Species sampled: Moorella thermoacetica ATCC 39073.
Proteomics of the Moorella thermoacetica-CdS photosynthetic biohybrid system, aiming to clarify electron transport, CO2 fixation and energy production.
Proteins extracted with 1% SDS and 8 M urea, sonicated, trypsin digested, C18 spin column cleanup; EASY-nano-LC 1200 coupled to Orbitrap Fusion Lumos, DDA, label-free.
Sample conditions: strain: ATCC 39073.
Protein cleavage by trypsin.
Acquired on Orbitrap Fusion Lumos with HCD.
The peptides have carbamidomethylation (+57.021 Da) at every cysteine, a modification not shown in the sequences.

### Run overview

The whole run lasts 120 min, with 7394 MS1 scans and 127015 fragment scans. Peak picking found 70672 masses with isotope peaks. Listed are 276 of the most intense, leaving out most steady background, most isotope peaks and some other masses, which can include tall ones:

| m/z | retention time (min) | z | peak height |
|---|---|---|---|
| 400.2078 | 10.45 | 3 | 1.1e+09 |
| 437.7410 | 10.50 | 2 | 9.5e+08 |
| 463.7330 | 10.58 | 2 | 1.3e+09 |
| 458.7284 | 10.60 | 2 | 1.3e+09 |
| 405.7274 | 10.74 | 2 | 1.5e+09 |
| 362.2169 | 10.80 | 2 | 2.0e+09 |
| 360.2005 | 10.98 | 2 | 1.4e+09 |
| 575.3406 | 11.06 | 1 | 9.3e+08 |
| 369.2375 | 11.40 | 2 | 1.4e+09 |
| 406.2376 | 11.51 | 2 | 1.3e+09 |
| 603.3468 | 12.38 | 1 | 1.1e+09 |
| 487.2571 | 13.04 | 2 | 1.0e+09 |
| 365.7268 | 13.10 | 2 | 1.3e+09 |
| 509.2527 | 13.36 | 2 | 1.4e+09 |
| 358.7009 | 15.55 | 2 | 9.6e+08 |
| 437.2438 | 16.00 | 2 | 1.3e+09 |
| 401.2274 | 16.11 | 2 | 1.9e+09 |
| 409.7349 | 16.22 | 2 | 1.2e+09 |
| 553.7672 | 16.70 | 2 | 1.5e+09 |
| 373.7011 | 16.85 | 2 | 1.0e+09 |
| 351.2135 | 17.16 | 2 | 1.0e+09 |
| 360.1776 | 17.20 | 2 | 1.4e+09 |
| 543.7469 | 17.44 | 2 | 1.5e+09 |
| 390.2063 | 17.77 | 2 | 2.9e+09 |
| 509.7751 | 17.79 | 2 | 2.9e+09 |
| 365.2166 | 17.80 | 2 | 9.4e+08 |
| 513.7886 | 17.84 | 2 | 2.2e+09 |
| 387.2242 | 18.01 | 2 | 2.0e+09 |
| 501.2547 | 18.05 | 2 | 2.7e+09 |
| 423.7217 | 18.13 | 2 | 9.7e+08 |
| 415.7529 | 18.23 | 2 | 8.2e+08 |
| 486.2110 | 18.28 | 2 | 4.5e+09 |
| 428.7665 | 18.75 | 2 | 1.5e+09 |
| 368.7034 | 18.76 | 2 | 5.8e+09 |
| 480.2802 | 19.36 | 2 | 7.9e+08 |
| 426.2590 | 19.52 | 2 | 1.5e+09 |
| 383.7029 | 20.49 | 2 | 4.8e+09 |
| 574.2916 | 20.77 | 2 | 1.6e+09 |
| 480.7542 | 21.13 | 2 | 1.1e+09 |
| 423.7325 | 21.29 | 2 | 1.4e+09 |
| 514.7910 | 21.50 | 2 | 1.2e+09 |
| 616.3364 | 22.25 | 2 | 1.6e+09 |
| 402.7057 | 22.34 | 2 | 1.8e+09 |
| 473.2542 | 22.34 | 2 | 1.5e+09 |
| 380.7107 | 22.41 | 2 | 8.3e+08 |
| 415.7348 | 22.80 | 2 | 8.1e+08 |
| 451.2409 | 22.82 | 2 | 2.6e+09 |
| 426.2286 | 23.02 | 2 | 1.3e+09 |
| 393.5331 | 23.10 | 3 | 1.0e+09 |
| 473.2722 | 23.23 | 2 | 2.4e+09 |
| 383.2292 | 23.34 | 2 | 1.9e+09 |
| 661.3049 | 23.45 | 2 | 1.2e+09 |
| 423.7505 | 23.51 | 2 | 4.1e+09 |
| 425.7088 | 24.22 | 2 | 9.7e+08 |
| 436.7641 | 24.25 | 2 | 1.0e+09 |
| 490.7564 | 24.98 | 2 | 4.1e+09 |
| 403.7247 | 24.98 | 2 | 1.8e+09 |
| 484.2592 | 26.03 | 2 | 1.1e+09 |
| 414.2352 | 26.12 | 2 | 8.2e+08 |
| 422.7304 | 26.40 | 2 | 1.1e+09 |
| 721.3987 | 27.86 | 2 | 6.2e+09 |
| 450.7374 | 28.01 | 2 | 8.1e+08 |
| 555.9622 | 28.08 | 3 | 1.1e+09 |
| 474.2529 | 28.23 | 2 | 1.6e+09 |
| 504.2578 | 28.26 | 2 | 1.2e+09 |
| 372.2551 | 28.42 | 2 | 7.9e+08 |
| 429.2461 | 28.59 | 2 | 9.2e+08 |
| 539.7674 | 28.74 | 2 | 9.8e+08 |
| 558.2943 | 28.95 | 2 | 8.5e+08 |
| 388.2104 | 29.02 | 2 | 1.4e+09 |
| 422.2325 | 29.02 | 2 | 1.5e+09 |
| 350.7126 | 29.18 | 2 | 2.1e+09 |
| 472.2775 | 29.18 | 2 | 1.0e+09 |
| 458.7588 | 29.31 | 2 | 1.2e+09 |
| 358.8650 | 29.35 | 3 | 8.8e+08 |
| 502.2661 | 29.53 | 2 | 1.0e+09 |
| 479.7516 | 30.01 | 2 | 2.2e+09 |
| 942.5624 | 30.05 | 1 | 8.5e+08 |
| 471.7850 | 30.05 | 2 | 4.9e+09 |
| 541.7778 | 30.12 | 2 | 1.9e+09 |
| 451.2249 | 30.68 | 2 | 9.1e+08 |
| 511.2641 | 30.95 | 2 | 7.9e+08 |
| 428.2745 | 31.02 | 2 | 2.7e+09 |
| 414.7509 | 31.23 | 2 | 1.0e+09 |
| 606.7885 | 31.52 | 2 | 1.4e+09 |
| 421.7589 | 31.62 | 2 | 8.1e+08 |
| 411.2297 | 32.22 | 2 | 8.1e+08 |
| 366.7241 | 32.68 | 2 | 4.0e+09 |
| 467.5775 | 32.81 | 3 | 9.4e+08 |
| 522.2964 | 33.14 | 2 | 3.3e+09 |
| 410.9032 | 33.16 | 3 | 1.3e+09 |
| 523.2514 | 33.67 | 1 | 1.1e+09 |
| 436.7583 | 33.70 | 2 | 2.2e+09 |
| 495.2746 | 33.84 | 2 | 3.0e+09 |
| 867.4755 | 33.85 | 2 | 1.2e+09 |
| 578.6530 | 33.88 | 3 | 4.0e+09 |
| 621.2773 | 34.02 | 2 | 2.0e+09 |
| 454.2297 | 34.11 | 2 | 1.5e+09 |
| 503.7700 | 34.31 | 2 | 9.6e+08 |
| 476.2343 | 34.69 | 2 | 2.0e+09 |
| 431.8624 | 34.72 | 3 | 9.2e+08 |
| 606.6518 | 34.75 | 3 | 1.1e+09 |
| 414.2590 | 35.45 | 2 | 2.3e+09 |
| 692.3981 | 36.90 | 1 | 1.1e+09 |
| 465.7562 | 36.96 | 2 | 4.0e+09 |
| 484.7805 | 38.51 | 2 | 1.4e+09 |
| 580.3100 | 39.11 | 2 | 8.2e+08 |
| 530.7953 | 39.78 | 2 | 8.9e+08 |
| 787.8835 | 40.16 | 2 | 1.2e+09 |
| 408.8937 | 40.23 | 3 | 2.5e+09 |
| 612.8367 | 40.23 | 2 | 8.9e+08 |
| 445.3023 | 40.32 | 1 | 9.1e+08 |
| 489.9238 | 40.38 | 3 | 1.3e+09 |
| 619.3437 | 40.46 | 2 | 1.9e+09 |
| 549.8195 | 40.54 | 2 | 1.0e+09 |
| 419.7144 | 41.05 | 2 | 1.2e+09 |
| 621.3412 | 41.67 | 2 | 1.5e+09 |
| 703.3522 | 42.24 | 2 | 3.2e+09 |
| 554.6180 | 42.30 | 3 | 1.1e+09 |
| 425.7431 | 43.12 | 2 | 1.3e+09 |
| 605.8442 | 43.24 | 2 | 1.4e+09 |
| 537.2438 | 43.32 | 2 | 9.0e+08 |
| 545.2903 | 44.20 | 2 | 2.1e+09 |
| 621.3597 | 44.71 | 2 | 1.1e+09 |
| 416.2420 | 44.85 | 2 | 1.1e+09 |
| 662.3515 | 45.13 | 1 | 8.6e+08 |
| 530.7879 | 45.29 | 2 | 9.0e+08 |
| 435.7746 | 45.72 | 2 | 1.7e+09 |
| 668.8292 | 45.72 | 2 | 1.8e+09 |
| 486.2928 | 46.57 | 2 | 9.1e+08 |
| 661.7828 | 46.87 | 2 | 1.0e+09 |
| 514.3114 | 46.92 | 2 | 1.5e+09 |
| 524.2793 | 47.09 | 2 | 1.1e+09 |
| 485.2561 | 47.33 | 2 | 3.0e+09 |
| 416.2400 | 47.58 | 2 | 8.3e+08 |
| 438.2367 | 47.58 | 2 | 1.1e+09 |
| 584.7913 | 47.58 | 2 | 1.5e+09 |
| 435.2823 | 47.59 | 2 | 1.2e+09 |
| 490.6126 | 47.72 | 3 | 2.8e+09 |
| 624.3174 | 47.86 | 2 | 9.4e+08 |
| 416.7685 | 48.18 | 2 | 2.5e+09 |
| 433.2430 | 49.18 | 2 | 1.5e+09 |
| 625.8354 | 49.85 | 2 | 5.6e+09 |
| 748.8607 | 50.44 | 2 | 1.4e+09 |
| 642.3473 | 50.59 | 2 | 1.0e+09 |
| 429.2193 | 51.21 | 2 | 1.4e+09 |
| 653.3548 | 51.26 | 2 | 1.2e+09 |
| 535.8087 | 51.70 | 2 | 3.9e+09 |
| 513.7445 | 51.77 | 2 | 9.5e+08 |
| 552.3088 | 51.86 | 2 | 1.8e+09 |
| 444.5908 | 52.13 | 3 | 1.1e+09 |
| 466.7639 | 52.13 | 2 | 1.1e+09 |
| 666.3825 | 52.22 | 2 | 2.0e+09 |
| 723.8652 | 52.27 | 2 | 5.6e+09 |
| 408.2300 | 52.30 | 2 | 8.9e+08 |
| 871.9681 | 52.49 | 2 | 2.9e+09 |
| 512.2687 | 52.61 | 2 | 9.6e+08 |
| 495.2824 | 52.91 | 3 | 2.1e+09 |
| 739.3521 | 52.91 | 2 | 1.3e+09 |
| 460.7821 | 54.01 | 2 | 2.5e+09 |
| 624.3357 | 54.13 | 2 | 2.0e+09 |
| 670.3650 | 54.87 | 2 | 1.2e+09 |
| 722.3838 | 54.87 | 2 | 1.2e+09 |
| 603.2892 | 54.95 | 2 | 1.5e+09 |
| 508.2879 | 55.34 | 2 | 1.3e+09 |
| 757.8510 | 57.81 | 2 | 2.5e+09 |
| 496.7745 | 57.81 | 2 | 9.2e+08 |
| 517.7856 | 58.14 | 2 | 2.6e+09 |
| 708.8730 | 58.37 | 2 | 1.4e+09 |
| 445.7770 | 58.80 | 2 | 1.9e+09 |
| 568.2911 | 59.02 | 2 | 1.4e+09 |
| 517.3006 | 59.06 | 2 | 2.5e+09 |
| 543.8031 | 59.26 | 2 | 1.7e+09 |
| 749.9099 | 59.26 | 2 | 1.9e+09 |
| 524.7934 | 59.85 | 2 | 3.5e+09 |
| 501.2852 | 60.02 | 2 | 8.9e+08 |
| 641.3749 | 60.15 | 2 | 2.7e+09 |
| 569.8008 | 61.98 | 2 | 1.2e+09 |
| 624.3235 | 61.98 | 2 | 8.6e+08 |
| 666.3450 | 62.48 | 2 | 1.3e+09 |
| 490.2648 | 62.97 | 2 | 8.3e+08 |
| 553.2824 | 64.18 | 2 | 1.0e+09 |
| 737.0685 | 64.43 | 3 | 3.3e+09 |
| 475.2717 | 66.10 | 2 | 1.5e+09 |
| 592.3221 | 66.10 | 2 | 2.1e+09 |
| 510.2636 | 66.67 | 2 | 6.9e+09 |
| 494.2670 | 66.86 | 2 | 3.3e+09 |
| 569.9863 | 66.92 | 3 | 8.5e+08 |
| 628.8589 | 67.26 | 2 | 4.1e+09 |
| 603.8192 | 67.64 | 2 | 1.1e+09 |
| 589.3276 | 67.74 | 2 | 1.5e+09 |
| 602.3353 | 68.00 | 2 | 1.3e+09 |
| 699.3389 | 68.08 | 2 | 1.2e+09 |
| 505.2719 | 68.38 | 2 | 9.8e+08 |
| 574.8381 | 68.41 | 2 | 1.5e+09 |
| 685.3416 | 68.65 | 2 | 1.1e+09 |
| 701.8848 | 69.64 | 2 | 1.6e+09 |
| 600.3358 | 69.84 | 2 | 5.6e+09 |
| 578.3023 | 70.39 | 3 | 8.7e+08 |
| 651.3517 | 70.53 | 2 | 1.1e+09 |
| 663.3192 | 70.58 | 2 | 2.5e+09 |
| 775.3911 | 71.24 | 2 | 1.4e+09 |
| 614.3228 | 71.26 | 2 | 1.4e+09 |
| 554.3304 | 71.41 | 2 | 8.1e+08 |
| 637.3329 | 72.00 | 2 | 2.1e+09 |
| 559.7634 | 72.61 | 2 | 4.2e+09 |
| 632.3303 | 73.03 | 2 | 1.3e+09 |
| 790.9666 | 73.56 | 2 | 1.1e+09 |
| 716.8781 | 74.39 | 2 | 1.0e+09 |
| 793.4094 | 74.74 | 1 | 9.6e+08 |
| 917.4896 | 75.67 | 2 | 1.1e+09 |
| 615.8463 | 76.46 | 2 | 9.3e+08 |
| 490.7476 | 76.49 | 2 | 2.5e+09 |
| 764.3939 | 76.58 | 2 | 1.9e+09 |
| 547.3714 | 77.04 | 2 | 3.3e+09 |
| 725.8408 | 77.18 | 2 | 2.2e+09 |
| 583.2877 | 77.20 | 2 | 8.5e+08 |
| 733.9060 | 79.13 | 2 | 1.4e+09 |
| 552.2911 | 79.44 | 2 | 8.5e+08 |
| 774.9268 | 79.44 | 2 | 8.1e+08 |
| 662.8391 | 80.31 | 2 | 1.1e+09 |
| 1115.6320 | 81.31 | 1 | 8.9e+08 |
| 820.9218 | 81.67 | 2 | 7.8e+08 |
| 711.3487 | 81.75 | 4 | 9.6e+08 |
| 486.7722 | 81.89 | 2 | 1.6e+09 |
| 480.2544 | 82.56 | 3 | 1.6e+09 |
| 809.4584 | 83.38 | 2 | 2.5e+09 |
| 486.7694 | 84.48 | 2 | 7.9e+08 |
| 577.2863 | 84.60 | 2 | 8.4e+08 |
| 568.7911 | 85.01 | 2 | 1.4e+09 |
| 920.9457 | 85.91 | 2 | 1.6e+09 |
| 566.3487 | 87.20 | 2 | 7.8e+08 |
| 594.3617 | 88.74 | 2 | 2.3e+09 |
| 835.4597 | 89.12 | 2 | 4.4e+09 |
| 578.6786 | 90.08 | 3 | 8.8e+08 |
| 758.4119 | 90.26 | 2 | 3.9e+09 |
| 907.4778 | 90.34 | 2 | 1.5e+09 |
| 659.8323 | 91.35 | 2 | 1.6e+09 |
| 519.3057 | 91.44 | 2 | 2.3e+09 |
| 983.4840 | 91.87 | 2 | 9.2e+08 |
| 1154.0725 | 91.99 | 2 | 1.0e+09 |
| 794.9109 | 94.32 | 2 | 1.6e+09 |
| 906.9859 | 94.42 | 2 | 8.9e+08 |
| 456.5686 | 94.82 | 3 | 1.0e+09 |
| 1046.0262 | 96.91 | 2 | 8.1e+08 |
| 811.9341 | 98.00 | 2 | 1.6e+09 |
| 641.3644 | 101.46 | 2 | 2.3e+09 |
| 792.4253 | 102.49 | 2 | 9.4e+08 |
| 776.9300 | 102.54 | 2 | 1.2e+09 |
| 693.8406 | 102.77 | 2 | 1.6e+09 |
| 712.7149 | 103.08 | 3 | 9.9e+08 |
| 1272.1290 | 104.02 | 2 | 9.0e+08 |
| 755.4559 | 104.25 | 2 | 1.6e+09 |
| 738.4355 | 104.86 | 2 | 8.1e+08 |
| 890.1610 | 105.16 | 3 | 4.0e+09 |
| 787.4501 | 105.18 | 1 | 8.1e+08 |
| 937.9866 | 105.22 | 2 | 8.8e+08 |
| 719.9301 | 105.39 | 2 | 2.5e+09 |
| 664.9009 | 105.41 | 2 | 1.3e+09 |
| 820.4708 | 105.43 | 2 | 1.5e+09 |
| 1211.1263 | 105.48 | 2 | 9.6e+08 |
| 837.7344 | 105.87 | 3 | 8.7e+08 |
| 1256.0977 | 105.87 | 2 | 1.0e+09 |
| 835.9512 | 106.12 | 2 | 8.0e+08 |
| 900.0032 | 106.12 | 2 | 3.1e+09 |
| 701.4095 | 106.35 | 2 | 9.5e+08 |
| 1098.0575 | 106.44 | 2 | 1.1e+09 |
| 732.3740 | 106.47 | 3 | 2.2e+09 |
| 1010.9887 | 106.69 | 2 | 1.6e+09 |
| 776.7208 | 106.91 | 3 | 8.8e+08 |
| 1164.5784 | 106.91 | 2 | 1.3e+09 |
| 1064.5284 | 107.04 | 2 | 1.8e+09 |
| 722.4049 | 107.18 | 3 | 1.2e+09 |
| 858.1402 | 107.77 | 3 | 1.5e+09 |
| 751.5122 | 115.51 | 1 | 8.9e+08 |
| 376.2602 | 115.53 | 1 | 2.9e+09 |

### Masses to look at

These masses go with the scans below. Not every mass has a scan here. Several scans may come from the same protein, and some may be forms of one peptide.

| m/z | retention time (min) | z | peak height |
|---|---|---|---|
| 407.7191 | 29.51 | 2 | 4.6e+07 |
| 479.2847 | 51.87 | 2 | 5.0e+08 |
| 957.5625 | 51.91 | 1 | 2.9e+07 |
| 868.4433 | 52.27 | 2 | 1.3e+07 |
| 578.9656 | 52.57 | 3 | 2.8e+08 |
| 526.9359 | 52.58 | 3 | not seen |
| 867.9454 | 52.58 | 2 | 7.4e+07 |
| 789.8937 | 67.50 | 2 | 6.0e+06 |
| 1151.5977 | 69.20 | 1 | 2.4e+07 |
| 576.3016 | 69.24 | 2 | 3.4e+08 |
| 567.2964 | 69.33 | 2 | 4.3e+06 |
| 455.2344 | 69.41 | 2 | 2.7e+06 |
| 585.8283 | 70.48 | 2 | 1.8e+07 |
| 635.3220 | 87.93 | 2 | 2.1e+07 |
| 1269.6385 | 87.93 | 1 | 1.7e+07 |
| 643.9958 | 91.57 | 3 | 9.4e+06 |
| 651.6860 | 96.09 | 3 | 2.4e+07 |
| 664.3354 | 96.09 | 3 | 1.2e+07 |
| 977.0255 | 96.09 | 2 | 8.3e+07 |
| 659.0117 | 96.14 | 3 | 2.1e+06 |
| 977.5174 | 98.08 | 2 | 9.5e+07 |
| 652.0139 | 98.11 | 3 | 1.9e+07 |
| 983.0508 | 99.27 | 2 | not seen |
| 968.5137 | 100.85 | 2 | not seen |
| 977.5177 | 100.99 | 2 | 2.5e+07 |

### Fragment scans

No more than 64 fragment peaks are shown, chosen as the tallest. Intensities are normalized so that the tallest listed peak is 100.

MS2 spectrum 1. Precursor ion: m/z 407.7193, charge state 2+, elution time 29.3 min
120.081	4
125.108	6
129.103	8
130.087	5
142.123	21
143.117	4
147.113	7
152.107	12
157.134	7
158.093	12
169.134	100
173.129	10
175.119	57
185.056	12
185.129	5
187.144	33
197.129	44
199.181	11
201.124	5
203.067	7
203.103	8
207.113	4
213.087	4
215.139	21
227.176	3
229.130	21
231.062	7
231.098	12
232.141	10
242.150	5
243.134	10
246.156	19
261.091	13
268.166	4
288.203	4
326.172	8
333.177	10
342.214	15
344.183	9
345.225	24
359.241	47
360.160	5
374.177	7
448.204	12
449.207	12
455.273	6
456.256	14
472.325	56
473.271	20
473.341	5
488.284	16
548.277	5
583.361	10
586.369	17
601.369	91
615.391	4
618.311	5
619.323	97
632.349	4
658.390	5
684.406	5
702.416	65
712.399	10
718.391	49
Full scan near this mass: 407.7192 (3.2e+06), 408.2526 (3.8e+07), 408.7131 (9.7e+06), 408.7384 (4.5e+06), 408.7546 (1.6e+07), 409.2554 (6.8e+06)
Ions assigned: y1 +K = 147.11, y3 +GE = 333.18, y4 +D = 448.20, y6 +AV = 618.31, b2 +PV = 197.13, b3 +A = 268.17, y1-H2O = 129.10, y1-NH3 = 130.09, a2 = 169.13
ID: PVAVDGEK
Probability: 50%

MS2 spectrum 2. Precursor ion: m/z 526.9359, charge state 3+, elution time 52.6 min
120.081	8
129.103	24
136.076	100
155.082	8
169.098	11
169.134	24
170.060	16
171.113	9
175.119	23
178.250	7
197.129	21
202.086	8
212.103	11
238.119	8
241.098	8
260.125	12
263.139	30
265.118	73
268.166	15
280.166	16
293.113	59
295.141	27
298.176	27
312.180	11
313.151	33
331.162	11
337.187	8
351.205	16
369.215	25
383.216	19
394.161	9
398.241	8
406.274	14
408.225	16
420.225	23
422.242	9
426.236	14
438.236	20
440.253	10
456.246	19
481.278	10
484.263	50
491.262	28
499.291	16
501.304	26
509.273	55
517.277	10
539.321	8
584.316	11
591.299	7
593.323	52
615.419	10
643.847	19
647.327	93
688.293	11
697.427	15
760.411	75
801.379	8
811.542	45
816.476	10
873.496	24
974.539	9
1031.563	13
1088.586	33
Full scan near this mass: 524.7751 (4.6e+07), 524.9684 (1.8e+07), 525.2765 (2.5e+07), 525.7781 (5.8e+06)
Ions assigned: y1 +R = 175.12, y2 +H = 312.18, y3 +A = 383.22, y4 +T = 484.26, y5 +Y = 647.33, y6 +L = 760.41, y7 +I = 873.50, y8 +T = 974.54, y9 +G = 1031.56, y10 +G = 1088.59, y11++ +P = 593.32, y12++ +T = 643.85, b2 +YE = 293.11, b3 +T = 394.16, y11-H2O++ = 584.32, b7-H2O = 688.29, b8-H2O = 801.38, a2 = 265.12, int PG = 155.08, int PGG = 212.10, int TPGG = 313.15, int PGGTI = 426.24, int PGGTIL = 539.32, immonium Y = 136.08
ID: YETPGGTILYTAHR
Probability: 99%

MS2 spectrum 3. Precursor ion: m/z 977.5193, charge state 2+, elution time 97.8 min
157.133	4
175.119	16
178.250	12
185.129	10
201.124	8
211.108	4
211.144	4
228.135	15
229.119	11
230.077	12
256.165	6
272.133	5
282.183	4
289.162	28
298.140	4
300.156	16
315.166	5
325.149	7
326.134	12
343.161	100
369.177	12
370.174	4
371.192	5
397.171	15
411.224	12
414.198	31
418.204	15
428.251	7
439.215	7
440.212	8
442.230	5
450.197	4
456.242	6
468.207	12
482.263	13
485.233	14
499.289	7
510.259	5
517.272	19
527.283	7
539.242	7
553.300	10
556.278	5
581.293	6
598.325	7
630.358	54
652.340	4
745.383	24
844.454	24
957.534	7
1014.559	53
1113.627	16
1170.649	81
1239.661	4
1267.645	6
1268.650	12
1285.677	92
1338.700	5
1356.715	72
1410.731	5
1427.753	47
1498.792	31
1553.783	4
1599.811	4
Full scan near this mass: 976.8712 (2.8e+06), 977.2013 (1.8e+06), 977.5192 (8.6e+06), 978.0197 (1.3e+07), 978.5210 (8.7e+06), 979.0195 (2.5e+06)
Ions assigned: y1 +R = 175.12, y2 +N = 289.16, y3 +E = 418.20, y4 +V = 517.27, y5 +I = 630.36, y6 +D = 745.38, y7 +V = 844.45, y8 +I = 957.53, y9 +G = 1014.56, y10 +V = 1113.63, y11 +G = 1170.65, y12 +N(+0.98) = 1285.68, y13 +A = 1356.72, y14 +A = 1427.75, y15 +A = 1498.79, b2 +LN = 228.14, b3 +D = 343.16, b4 +L = 456.24, b5 +A = 527.28, b6 +A = 598.33, y2-NH3 = 272.13, y12-NH3 = 1268.65, y13-H2O = 1338.70, y14-NH3 = 1410.73, b2-NH3 = 211.11, b3-H2O = 325.15, b3-NH3 = 326.13, b4-NH3 = 439.22, b5-NH3 = 510.26, b6-NH3 = 581.29, a3 = 315.17, a4 = 428.25, a5 = 499.29, int LA-CO = 157.13, int LA = 185.13, int DL-CO = 201.12, int DL = 229.12, int ND = 230.08, int LAA = 256.17, int DLA = 300.16, int DLAA = 371.19, int NDLA = 414.20
ID: LNDLAAAN(+0.98)GVGIVDIVENR
Probability: 98%

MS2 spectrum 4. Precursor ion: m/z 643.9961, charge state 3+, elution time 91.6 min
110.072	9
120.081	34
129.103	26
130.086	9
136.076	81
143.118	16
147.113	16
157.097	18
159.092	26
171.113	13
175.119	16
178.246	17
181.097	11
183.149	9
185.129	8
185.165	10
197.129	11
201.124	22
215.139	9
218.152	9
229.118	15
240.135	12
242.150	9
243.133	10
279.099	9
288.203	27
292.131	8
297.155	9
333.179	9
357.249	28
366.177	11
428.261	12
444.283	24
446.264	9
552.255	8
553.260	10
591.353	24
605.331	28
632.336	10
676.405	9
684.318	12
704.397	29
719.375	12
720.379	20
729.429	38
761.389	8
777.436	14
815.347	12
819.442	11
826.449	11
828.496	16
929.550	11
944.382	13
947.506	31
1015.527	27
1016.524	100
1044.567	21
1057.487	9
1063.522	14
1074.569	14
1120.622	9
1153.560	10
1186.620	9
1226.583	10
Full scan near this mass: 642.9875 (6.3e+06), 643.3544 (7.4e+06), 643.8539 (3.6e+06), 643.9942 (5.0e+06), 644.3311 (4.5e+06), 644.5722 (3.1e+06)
Ions assigned: y1 +K = 147.11, y3 +PL = 357.25, y4 +S = 444.28, y5 +F = 591.35, y6 +W = 777.44, y9 +DGN = 1063.52, y10 +Y = 1226.58, b5 = 605.33, b6 +V = 704.40, b10 = 1153.56, y1-H2O = 129.10, y1-NH3 = 130.09, a6 = 676.41, immonium F = 120.08, immonium Y = 136.08, immonium W = 159.09
ID: KYAELVYDGNWFSPLK
Probability: 99%

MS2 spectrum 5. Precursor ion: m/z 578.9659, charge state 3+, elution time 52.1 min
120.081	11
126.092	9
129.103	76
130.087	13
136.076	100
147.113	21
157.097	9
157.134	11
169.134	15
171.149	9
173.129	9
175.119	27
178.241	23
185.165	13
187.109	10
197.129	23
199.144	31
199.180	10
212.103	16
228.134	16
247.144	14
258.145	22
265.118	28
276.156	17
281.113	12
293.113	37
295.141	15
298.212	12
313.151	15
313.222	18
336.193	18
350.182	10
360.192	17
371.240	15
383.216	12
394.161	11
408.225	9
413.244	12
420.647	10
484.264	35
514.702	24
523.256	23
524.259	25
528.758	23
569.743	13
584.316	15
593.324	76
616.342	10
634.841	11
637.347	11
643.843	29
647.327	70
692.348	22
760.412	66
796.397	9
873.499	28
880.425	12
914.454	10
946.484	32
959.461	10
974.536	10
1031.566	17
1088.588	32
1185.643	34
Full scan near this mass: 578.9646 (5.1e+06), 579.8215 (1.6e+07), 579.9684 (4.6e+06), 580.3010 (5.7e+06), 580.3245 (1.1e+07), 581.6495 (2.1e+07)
Compared with scan 2, the neutral mass is about 156.09 Da heavier. Recurring here: that scan's y5, y6, y7, y8, y9, y10, y11++ and y12++.
Ions assigned: y1 +R = 175.12, y3 +AH = 383.22, y4 +T = 484.26, y5 +Y = 647.33, y6 +L = 760.41, y7 +I = 873.50, y8 +T = 974.54, y9 +G = 1031.57, y10 +G = 1088.59, y11 +P = 1185.64, y11++ = 593.32, y12++ +T = 643.84, b2 +GV = 157.10, y11-H2O++ = 584.32, y12-H2O++ = 634.84, a2 = 129.10, int PGG = 212.10, int YT = 265.12, int YE = 293.11, int TPGG = 313.15, int YET = 394.16, immonium Y = 136.08
ID: GVYETPGGTILYTAHR
Probability: 99%

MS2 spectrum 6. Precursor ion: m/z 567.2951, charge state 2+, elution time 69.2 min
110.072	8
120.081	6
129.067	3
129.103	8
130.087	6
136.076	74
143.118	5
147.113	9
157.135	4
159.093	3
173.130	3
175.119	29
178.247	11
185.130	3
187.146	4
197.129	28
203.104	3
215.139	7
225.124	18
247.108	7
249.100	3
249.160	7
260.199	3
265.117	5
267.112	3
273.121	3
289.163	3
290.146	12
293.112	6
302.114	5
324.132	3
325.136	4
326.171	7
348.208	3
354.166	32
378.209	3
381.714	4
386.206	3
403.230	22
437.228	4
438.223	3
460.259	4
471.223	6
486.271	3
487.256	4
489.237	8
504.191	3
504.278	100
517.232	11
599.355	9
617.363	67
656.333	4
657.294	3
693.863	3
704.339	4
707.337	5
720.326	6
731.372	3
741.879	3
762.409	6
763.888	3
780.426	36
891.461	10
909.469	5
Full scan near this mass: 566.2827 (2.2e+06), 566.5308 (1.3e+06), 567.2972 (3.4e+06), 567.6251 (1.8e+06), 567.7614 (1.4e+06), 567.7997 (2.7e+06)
Ions assigned: y1 +R = 175.12, y2 +D = 290.15, y3 +L = 403.23, y4 +T = 504.28, y5 +L = 617.36, y6 +Y = 780.43, y7 +E = 909.47, b2 +E(-18.01)L = 225.12, b3 +E = 354.17, b4 +Y = 517.23, y2-NH3 = 273.12, y3-NH3 = 386.21, y4-H2O = 486.27, y4-NH3 = 487.26, y5-H2O = 599.36, y6-H2O = 762.41, y6-H2O++ = 381.71, y7-H2O = 891.46, a2 = 197.13, a3 = 326.17, a4 = 489.24, int LT-CO = 187.15, int LT = 215.14, int EY-CO = 265.12, int EY = 293.11, immonium Y = 136.08
ID: E(-18.01)LEYLTLDR
Probability: 85%

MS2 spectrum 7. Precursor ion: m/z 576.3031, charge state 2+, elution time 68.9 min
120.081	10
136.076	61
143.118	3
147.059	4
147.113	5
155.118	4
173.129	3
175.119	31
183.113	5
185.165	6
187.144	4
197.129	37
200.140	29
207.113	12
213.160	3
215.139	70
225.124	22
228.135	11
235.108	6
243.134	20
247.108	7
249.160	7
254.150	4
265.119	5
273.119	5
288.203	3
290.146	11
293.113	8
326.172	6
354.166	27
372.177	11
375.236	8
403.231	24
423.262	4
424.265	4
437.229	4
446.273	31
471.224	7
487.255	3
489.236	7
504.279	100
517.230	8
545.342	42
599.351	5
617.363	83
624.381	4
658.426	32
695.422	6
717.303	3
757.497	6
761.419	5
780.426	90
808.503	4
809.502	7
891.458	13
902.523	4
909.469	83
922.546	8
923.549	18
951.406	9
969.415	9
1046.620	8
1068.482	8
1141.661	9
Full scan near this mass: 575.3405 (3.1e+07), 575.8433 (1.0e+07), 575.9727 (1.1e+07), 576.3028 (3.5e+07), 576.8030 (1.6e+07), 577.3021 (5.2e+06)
Compared with scan 6, this peptide measures about 18.02 Da heavier. Recurring here: scan 6's y1, y2, y3, y4, y5, y6 and y7. Shifted by that mass: that scan's b2 to 243.13, b3 to 372.18.
Ions assigned: y1 +R = 175.12, y2 +D = 290.15, y3 +L = 403.23, y4 +T = 504.28, y5 +L = 617.36, y6 +Y = 780.43, y7 +E = 909.47, b2 +EL = 243.13, b3 +E = 372.18, y2-NH3 = 273.12, y4-NH3 = 487.26, y5-H2O = 599.35, y7-H2O = 891.46, b2-H2O = 225.12, b3-H2O = 354.17, b4-H2O = 517.23, a2 = 215.14, int EY-CO = 265.12, int EY = 293.11, immonium Y = 136.08
ID: ELEYLTLDR
Probability: 99%

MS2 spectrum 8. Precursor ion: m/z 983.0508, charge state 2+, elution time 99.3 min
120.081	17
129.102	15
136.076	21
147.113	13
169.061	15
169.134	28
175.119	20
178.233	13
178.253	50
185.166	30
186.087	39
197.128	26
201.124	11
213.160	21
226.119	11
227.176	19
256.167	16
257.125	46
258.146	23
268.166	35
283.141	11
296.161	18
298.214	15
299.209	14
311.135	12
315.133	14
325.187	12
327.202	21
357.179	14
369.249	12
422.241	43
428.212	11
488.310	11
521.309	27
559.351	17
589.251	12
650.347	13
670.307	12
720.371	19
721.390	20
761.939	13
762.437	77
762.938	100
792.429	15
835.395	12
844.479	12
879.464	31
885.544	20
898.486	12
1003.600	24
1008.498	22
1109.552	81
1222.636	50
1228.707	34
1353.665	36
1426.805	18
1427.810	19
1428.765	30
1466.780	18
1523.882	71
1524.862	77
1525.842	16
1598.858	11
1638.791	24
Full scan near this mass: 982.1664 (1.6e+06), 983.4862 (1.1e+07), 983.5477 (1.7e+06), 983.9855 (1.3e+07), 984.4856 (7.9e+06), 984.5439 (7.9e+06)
Ions assigned: y1 +K = 147.11, y4 +LVE = 488.31, y5 +A = 559.35, y8 +DAV = 844.48, y13 = 1428.77, y15 +AV = 1598.86, b3 +GIP = 268.17, y1-H2O = 129.10, y2-H2O = 258.15
ID: GIPVAVDGEK(+42.01)LDAVALVEK
Probability: 40%

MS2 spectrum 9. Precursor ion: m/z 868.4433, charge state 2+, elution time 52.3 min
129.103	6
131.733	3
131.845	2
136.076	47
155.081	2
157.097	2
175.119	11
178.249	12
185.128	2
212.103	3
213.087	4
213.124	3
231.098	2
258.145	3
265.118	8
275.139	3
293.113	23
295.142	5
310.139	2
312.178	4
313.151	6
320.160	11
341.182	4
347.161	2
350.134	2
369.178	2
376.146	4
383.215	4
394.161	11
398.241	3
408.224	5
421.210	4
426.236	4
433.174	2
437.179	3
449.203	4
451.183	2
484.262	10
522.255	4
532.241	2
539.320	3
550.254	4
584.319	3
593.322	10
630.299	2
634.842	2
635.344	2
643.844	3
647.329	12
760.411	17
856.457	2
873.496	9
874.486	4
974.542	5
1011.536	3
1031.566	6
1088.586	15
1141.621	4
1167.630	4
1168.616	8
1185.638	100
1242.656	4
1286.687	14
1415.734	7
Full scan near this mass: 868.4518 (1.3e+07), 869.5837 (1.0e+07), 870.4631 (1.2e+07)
Ions assigned: y1 +R = 175.12, y2 +H = 312.18, y3 +A = 383.22, y4 +T = 484.26, y5 +Y = 647.33, y6 +L = 760.41, y7 +I = 873.50, y8 +T = 974.54, y9 +G = 1031.57, y10 +G = 1088.59, y11 +P = 1185.64, y11++ = 593.32, y12 +T = 1286.69, y12++ = 643.84, y13 +E = 1415.73, b2 +GV = 157.10, b3 +Y = 320.16, b4 +E = 449.20, b5 +T = 550.25, y5-NH3 = 630.30, y11-H2O = 1167.63, y11-NH3 = 1168.62, y11-H2O++ = 584.32, y12-H2O++ = 634.84, b5-H2O = 532.24, a2 = 129.10, a4 = 421.21, a5 = 522.26, int PG = 155.08, int PGG = 212.10, int ET-H2O = 213.09, int ET = 231.10, int YT = 265.12, int YE = 293.11, int TPGG = 313.15, int YET = 394.16, int PGGTI = 426.24, int PGGTIL = 539.32, immonium Y = 136.08, y12-H2O++ isotope = 635.34
ID: GVYETPGGTILYTAHR isolated at M+1
Probability: 99%

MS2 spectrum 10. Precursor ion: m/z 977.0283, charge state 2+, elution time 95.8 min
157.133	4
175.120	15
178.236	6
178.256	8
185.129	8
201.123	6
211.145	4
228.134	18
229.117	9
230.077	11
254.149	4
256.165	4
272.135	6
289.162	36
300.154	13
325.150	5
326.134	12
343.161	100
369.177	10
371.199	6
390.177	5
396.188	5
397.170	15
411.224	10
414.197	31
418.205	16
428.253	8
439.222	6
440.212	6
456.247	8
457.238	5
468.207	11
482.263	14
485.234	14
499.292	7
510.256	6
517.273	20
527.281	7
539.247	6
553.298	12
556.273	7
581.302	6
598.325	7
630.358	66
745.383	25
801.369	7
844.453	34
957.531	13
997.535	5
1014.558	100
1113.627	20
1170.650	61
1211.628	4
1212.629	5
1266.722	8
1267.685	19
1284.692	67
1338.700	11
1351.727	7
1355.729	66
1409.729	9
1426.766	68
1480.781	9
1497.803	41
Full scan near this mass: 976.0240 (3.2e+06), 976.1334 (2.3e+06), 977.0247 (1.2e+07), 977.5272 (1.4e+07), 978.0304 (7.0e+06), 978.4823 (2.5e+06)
Compared with scan 3, the neutral mass is about 0.98 Da lighter. Recurring here: scan 3's y4, y5, y6, y7, y8, y9, y10 and y11. Shifted by that mass: that scan's y12 to 1284.69, y13 to 1355.73, y14 to 1426.77, y15 to 1497.80.
Ions assigned: y1 +R = 175.12, y2 +N = 289.16, y3 +E = 418.21, y4 +V = 517.27, y5 +I = 630.36, y6 +D = 745.38, y7 +V = 844.45, y8 +I = 957.53, y9 +G = 1014.56, y10 +V = 1113.63, y11 +G = 1170.65, y12 +N = 1284.69, y13 +A = 1355.73, y14 +A = 1426.77, y15 +A = 1497.80, b2 +LN = 228.13, b3 +D = 343.16, b4 +L = 456.25, b5 +A = 527.28, b6 +A = 598.33, y2-NH3 = 272.14, y9-NH3 = 997.54, y13-NH3 = 1338.70, y14-NH3 = 1409.73, y15-NH3 = 1480.78, b3-H2O = 325.15, b3-NH3 = 326.13, b4-NH3 = 439.22, b5-NH3 = 510.26, a4 = 428.25, int LA-CO = 157.13, int LA = 185.13, int DL-CO = 201.12, int DL = 229.12, int ND = 230.08, int LAA = 256.17, int DLA = 300.15, int NDLA = 414.20
ID: LNDLAAANGVGIVDIVENR
Probability: 98%

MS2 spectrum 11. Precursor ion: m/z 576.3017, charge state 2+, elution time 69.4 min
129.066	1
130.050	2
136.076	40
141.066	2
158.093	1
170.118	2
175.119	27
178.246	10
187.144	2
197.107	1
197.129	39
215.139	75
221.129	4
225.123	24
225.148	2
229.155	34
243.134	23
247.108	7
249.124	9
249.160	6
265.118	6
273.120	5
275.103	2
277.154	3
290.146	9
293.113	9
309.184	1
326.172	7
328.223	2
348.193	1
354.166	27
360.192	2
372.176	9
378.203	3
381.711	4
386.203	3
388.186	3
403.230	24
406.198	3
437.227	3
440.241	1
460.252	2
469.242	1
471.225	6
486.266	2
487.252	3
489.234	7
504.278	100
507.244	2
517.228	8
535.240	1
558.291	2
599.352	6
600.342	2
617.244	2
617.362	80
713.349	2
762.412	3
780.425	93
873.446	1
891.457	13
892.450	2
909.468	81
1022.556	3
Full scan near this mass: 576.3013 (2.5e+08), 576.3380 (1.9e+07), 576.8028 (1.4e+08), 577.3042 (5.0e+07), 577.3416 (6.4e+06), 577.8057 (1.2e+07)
The same precursor as scan 7. Recurring here: that scan's b3, y1, y2, y3, y4, y5, y6 and y7.
Ions assigned: y1 +R = 175.12, y2 +D = 290.15, y3 +L = 403.23, y4 +T = 504.28, y5 +L = 617.36, y5++ = 309.18, y6 +Y = 780.43, y7 +E = 909.47, y8 +L = 1022.56, b2 +EL = 243.13, b3 +E = 372.18, b4 +Y = 535.24, y1-NH3 = 158.09, y2-NH3 = 273.12, y3-NH3 = 386.20, y4-H2O = 486.27, y4-NH3 = 487.25, y5-H2O = 599.35, y6-H2O = 762.41, y6-H2O++ = 381.71, y7-H2O = 891.46, b2-H2O = 225.12, b3-H2O = 354.17, b4-H2O = 517.23, a2 = 215.14, a4 = 507.24, int YL-CO = 249.16, int EY-CO = 265.12, int EY-H2O = 275.10, int YL = 277.15, int EY = 293.11, int LTL = 328.22, int YLT-H2O = 360.19, int YLT = 378.20, int LEY-H2O = 388.19, int LEY = 406.20, immonium Y = 136.08
ID: ELEYLTLDR
Probability: 99%

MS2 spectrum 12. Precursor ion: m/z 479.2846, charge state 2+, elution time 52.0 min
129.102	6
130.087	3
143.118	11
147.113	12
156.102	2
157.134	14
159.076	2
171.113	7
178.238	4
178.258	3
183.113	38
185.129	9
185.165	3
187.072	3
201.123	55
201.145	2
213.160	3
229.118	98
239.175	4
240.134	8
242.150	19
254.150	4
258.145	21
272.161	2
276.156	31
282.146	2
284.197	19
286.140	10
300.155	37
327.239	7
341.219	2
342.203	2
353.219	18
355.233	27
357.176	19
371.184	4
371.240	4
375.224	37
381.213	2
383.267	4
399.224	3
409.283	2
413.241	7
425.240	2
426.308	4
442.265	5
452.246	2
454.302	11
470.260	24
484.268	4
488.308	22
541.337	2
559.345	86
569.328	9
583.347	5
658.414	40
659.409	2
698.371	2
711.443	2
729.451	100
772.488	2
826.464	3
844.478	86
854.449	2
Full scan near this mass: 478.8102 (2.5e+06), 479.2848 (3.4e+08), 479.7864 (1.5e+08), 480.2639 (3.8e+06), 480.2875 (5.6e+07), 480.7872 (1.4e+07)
Ions assigned: y1 +K = 147.11, y2 +E = 276.16, y3 +V = 375.22, y4 +L = 488.31, y5 +A = 559.35, y6 +V = 658.41, y7 +A = 729.45, y8 +D = 844.48, b2 +LD = 229.12, b3 +A = 300.16, b4 +V = 399.22, b5 +A = 470.26, b6 +L = 583.35, y1-H2O = 129.10, y1-NH3 = 130.09, y2-H2O = 258.15, y5-H2O = 541.34, y7-H2O = 711.44, y8-H2O = 826.46, b3-H2O = 282.15, b4-H2O = 381.21, b5-H2O = 452.25, a2 = 201.12, a3 = 272.16, a5 = 442.27, int AV-CO = 143.12, int AL-CO = 157.13, int DA-CO = 159.08, int AV = 171.11, int AL = 185.13, int LV-CO = 185.17, int DA = 187.07, int LV = 213.16, int AVA = 242.15, int VAL = 284.20, int DAV = 286.14, int LVE = 342.20, int AVAL = 355.23, int DAVA = 357.18, int VALV = 383.27, int ALVE = 413.24
ID: LDAVALVEK
Probability: 99%

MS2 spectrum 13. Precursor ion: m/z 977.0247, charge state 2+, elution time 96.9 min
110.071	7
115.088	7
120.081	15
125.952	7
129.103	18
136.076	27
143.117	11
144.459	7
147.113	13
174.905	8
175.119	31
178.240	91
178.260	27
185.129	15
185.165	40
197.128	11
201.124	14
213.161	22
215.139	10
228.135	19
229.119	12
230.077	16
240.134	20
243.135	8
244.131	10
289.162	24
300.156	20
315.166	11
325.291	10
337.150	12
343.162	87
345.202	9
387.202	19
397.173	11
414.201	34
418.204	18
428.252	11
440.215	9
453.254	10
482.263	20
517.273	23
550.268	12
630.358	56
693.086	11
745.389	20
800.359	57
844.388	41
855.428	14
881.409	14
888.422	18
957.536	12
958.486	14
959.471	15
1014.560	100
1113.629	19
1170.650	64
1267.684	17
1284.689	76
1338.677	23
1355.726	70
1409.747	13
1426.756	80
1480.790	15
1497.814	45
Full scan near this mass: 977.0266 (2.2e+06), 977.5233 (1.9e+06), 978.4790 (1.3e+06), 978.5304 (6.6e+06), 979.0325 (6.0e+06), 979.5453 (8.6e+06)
The same precursor as scan 10. Shared peaks include that scan's y8, y9, y10, y11, y12, y13, y14 and y15.
Ions assigned: y1 +R = 175.12, y2 +N = 289.16, y3 +E = 418.20, y4 +V = 517.27, y5 +I = 630.36, y6 +D = 745.39, y8 +IV = 957.54, y9 +G = 1014.56, y10 +V = 1113.63, y11 +G = 1170.65, y12 +N = 1284.69, y13 +A = 1355.73, y14 +A = 1426.76, y15 +A = 1497.81, b2 +LN = 228.14, b3 +D = 343.16, y12-NH3 = 1267.68, y14-NH3 = 1409.75, y15-NH3 = 1480.79, a3 = 315.17, int LA = 185.13, int IV-CO = 185.17, int DL-CO = 201.12, int IV = 213.16, int DL = 229.12, int ND = 230.08, int DLA = 300.16, int NDLA = 414.20
ID: LNDLAAANGVGIVDIVENR
Probability: 99%

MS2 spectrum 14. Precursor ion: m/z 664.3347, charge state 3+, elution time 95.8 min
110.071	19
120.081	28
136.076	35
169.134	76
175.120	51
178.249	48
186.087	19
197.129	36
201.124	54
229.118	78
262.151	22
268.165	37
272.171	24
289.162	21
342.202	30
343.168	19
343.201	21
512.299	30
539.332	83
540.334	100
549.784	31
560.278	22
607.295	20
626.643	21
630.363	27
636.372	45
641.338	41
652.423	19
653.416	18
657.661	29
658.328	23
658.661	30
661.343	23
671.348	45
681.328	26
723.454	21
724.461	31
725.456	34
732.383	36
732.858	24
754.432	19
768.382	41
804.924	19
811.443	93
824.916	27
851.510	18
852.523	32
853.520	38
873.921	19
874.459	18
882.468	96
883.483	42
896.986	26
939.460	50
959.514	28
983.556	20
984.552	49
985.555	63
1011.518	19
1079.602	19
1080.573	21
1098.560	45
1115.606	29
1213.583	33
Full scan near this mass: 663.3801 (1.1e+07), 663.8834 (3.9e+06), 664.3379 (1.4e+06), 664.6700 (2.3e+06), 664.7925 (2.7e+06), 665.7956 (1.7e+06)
Ions assigned: y1 +R = 175.12, y2 +N = 289.16, y5 +IVE = 630.36, y14++ = 732.86, y15++ +A = 768.38, y16++ +L = 824.92, y18++ +ND = 939.46, y18+++ = 626.64, b3 +LND = 343.17, y17-NH3++ = 873.92, prec-H2O+++ = 658.33, prec-NH3+++ = 658.66
ID: LNDLAAANGVGIVDIVENR and a calcium ion in place of two protons (+37.947 Da), position not fixed by the fragments
Probability: 35%

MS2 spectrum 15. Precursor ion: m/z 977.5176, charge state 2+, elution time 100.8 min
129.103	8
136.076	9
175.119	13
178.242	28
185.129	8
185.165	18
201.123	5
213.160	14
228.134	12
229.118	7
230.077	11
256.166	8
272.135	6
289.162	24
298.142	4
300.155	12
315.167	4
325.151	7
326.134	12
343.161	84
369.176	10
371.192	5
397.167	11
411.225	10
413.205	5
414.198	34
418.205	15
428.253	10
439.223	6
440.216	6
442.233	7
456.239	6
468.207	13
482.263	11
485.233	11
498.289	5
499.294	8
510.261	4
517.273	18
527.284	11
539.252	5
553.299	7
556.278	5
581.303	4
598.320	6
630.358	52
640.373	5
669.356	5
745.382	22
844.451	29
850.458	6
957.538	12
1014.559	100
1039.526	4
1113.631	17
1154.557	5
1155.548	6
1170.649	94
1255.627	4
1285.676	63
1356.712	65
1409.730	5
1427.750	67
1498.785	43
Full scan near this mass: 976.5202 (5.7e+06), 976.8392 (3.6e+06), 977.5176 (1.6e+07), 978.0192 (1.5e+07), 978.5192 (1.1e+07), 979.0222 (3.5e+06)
The same precursor as scan 3, but 3 min later. Recurring here: that scan's y8, y9, y10, y11, y12, y13, y14 and y15.
Ions assigned: y1 +R = 175.12, y2 +N = 289.16, y3 +E = 418.21, y4 +V = 517.27, y5 +I = 630.36, y6 +D = 745.38, y7 +V = 844.45, y8 +I = 957.54, y9 +G = 1014.56, y10 +V = 1113.63, y11 +G = 1170.65, y12 +N(+0.98) = 1285.68, y13 +A = 1356.71, y14 +A = 1427.75, y15 +A = 1498.79, b2 +LN = 228.13, b3 +D = 343.16, b5 +LA = 527.28, b6 +A = 598.32, b7 +A = 669.36, y2-NH3 = 272.14, y14-H2O = 1409.73, b3-H2O = 325.15, b3-NH3 = 326.13, b4-NH3 = 439.22, b5-NH3 = 510.26, a3 = 315.17, int LA = 185.13, int IV-CO = 185.17, int DL-CO = 201.12, int IV = 213.16, int DL = 229.12, int ND = 230.08, int LAA = 256.17, int DLA = 300.16, int DLAA = 371.19, int NDLA = 414.20
ID: LNDLAAAN(+0.98)GVGIVDIVENR
Probability: 99%

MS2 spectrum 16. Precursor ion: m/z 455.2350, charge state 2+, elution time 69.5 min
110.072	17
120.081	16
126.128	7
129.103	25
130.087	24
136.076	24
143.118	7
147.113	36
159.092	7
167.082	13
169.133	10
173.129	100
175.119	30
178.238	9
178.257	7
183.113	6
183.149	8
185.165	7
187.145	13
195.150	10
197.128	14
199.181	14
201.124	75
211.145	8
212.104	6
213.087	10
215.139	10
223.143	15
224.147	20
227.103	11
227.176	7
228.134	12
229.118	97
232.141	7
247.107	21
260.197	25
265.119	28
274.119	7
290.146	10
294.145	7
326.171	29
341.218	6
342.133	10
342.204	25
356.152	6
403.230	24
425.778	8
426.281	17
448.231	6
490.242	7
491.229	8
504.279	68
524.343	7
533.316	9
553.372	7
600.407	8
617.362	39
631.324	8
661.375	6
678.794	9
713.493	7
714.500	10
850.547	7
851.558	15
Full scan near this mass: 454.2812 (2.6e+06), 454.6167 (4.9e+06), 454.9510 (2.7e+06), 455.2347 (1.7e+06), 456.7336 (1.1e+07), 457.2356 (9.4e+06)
Compared with scan 11, the neutral mass is about 242.13 Da lighter. Recurring here: scan 11's y1, y2, y3, y4 and y5.
Ions assigned: y1 +R = 175.12, y2 +D = 290.15, y3 +L = 403.23, y4 +T = 504.28, y5 +L = 617.36, a2 = 265.12, immonium Y = 136.08
ID: EYLTLDR
Probability: 90%

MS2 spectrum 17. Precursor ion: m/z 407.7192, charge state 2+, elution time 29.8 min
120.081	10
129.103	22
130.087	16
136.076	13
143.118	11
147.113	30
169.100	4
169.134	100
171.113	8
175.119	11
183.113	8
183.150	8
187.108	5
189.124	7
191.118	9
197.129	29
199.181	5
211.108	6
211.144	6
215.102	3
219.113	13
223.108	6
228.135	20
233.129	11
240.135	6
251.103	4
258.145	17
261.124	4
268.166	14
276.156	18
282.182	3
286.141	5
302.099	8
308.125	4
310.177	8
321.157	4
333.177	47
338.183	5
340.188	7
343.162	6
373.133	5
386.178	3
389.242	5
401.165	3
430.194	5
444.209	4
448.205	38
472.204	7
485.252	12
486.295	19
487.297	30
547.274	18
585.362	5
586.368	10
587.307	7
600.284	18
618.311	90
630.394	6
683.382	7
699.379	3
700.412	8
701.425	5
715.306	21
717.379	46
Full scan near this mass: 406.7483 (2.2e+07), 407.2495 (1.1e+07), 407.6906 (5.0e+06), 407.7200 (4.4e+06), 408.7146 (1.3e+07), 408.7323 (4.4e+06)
Ions assigned: y1 +K = 147.11, y2 +E = 276.16, y3 +G = 333.18, y4 +D = 448.21, y5 +V = 547.27, y6 +A = 618.31, y7 +V = 717.38, b2 +PV = 197.13, b3 +A = 268.17, y1-H2O = 129.10, y1-NH3 = 130.09, y2-H2O = 258.15, y4-H2O = 430.19, a2 = 169.13, int VA-CO = 143.12, int VA = 171.11, int VD-CO = 187.11, int VD = 215.10, int AVD = 286.14, int DGE = 302.10, int AVDG = 343.16, int VDGE = 401.17
ID: PVAVDGEK
Probability: 99%

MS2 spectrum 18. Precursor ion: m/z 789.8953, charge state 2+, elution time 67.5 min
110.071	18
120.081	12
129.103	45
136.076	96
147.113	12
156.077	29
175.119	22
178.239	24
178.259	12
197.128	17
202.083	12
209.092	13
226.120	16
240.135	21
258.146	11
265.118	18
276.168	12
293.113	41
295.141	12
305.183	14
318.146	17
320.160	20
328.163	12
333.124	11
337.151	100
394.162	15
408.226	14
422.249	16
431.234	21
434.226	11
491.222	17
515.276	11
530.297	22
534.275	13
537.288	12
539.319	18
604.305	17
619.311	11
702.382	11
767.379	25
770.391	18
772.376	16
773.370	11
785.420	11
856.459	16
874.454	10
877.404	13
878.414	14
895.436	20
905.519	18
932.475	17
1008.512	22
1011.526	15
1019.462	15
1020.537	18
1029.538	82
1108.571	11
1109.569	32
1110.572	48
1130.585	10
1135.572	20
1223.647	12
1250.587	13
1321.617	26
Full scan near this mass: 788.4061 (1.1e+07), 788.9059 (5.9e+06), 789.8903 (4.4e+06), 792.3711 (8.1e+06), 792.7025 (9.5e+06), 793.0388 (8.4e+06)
Relative to scan 5, this peptide measures about 156.10 Da lighter. Shifted by that mass: that scan's y4 to 328.16 (y3 here), y5 to 491.22 (y4 here), y6 to 604.31 (y5 here), y10 to 932.48 (y9 here), y11 to 1029.54 (y10 here).
Ions assigned: y1 +H = 156.08, y3 +TA = 328.16, y4 +Y = 491.22, y5 +L = 604.31, y9 = 932.48, y10 +P = 1029.54, y10++ = 515.28, y11 +T = 1130.59, b3 +GVY = 320.16, y10-H2O = 1011.53, a2 = 129.10, int YET = 394.16, int PGGTIL = 539.32, immonium H = 110.07, immonium Y = 136.08
ID: GVYETPGGTILYTAH
Probability: 99%

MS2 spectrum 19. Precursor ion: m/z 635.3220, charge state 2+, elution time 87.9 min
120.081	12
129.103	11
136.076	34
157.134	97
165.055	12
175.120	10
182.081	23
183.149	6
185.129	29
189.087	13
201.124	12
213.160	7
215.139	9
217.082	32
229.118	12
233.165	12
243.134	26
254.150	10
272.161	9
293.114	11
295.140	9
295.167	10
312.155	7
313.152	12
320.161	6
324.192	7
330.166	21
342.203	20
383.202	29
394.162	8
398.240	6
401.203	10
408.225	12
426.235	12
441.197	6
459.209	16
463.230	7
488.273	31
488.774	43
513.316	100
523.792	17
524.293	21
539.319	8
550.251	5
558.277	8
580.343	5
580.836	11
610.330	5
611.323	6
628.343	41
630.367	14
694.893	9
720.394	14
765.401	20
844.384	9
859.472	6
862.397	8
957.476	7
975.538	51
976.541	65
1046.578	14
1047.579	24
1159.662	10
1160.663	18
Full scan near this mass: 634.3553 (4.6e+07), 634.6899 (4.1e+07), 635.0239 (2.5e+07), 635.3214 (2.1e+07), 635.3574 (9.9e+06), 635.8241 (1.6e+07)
Compared with scan 18, this peptide measures about 309.15 Da lighter. Recurring here: scan 18's b3. Shifted by that mass: that scan's y4 to 182.08 (y1 here), y5 to 295.17 (y2 here), y10 to 720.39 (y7 here).
Ions assigned: y1 +Y = 182.08, y2 +L = 295.17, y7 = 720.39, b3 +GVY = 320.16, b5 +ET = 550.25, b9 = 862.40, b9-H2O = 844.38, b10-H2O = 957.48, a2 = 129.10, immonium Y = 136.08
ID: GVYETPGGTILY
Probability: 85%

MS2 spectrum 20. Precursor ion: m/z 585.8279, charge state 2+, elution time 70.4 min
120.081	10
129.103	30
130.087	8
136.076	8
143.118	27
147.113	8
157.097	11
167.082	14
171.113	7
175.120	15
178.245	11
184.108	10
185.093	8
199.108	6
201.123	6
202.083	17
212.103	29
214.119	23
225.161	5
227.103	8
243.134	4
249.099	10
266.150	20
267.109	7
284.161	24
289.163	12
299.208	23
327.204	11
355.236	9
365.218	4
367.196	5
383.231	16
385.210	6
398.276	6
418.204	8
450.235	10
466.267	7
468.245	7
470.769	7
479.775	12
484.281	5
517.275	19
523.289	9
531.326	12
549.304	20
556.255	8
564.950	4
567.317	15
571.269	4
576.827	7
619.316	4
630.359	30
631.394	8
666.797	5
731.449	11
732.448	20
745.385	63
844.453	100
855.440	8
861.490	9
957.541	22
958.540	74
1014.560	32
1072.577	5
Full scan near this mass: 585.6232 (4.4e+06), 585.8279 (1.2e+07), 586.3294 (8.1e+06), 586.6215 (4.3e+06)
Compared with scan 13, the neutral mass is about 782.39 Da lighter. Recurring here: that scan's y1, y2, y3, y4, y5, y6, y8 and y9.
Ions assigned: y1 +R = 175.12, y2 +N = 289.16, y3 +E = 418.20, y4 +V = 517.28, y5 +I = 630.36, y6 +D = 745.39, y7 +V = 844.45, y8 +I = 957.54, y9 +G = 1014.56, b2 +GV = 157.10, b3 +G = 214.12, b4 +I = 327.20, b6-H2O = 523.29, a2 = 129.10, a4 = 299.21, prec-H2O++ = 576.83, int GI-CO = 143.12, int GI = 171.11, int GIVD = 385.21
ID: GVGIVDIVENR
Probability: 99%

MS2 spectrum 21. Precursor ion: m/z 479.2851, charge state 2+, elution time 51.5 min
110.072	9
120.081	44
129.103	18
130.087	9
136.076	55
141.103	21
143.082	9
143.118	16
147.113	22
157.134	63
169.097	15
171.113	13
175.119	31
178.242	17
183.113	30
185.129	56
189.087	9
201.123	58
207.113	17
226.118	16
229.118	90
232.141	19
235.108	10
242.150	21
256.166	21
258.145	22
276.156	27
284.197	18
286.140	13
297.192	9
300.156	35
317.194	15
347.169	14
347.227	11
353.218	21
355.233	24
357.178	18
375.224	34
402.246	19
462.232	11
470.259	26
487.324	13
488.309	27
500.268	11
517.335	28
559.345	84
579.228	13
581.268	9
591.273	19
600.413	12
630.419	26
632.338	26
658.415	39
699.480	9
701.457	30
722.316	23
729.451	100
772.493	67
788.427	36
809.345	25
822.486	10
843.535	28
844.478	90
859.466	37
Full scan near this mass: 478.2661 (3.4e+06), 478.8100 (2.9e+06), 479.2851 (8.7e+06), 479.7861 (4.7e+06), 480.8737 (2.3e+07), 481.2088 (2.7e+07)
The same precursor as scan 12 and at about the same time. Recurring here: that scan's y1, y2, y3, y4, y5, y6, y7 and y8.
Ions assigned: y1 +K = 147.11, y2 +E = 276.16, y3 +V = 375.22, y4 +L = 488.31, y5 +A = 559.35, y6 +V = 658.42, y7 +A = 729.45, y8 +D = 844.48, b2 +LD = 229.12, b3 +A = 300.16, b5 +VA = 470.26, y1-H2O = 129.10, y1-NH3 = 130.09, y2-H2O = 258.15, a2 = 201.12, int AVA = 242.15, int VAL = 284.20, int DAV = 286.14, int AVAL = 355.23, int DAVA = 357.18
ID: LDAVALVEK
Probability: 99%
Probable second peptide in the scan: LAAALGLTVK, charge 2, m/z 478.81; its peaks: b2 = 185.13, b3 = 256.17, y3 = 347.23, y5 = 517.34, y6 = 630.42, y7 = 701.46, y8 = 772.49, y9 = 843.54

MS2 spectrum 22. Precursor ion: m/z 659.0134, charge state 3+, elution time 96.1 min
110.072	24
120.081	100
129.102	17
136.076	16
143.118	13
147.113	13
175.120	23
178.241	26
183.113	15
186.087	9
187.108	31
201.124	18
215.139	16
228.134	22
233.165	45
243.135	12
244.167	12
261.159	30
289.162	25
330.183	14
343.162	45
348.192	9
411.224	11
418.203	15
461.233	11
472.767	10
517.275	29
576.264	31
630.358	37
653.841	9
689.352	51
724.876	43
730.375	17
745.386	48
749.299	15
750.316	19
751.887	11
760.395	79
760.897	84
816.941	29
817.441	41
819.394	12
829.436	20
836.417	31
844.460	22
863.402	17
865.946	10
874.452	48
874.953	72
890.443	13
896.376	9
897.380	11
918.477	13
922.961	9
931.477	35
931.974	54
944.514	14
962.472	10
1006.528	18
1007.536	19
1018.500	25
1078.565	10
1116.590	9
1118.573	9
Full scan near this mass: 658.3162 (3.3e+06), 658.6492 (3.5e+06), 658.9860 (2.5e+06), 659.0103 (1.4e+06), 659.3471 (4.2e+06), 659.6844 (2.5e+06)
Ions assigned: no assignments
ID: no peptide assigned

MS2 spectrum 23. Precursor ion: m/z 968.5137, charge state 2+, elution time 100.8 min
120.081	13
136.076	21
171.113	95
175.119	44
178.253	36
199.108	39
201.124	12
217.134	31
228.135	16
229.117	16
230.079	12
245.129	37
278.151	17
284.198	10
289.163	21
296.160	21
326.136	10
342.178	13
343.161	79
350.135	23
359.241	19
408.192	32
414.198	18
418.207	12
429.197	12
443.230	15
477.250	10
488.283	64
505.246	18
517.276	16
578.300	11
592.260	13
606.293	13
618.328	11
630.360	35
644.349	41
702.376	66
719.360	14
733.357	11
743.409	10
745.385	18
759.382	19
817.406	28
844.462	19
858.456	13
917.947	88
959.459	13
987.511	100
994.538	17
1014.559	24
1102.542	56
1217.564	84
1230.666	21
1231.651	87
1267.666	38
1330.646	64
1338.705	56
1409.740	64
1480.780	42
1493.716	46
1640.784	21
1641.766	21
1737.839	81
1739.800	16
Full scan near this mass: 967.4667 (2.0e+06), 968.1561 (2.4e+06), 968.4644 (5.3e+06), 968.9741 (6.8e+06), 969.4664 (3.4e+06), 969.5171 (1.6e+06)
Compared with scan 13, this peptide measures about 17.02 Da lighter. Shared peaks include scan 13's b3, y1, y2, y3, y4, y5, y6 and y9. Moved by the same mass: scan 13's y12 to 1267.67, y13 to 1338.71, y14 to 1409.74, y15 to 1480.78.
Ions assigned: y1 +R = 175.12, y2 +N = 289.16, y3 +E = 418.21, y4 +V = 517.28, y5 +I = 630.36, y6 +D = 745.39, y9 +GIV = 1014.56, y12 +N(-17.03)GV = 1267.67, y13 +A = 1338.71, y14 +A = 1409.74, y15 +A = 1480.78, b2 +LN = 228.14, b3 +D = 343.16, b3-NH3 = 326.14, int NDLA = 414.20
ID: LNDLAAAN(-17.03)GVGIVDIVENR
Probability: 70%

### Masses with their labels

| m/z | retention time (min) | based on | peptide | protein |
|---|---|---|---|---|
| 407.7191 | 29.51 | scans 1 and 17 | PVAVDGEK | argG |
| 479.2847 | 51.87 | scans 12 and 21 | LDAVALVEK | argG |
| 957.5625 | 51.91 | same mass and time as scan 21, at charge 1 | LDAVALVEK | argG |
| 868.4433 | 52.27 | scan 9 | GVYETPGGTILYTAHR isolated at M+1 | argG |
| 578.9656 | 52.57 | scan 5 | GVYETPGGTILYTAHR | argG |
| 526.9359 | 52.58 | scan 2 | YETPGGTILYTAHR | argG |
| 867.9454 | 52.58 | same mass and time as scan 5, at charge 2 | GVYETPGGTILYTAHR | argG |
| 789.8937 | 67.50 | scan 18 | GVYETPGGTILYTAH | argG |
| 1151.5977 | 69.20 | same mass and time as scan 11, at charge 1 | ELEYLTLDR | argG |
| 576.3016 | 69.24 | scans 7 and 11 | ELEYLTLDR | argG |
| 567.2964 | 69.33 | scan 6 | E(-18.01)LEYLTLDR | argG |
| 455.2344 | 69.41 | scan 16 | EYLTLDR | argG |
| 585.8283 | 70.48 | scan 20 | GVGIVDIVENR | argG |
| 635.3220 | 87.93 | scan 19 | GVYETPGGTILY | argG |
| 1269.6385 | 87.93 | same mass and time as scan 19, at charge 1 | GVYETPGGTILY | argG |
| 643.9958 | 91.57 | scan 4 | KYAELVYDGNWFSPLK | argG |
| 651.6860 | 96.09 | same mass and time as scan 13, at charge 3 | LNDLAAANGVGIVDIVENR | argG |
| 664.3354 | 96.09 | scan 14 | LNDLAAANGVGIVDIVENR plus a calcium ion in place of two protons (+37.947 Da), site not determined (only a guess) | argG, if the peptide is right |
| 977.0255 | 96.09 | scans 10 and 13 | LNDLAAANGVGIVDIVENR | argG |
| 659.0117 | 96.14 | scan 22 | unknown | - |
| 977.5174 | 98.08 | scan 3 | LNDLAAAN(+0.98)GVGIVDIVENR | argG |
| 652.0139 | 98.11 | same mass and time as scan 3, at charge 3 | LNDLAAAN(+0.98)GVGIVDIVENR | argG |
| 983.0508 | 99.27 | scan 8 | GIPVAVDGEK(+42.01)LDAVALVEK (only a guess) | argG, if the peptide is right |
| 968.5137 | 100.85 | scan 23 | LNDLAAAN(-17.03)GVGIVDIVENR (uncertain) | argG, if the peptide is right |
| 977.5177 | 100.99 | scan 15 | LNDLAAAN(+0.98)GVGIVDIVENR | argG |

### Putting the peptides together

- Scans 2, 3, 4, 5, 6, 7, 9, 10, 11, 12, 13, 15, 16, 17, 18, 19, 20 and 21: 11 peptides of Argininosuccinate synthase (argG, Q2RG67). These scans cover residues 233-268, 276-300 and 312-327 of its 408 residues. Scans 1, 8, 14 and 23 may belong here too.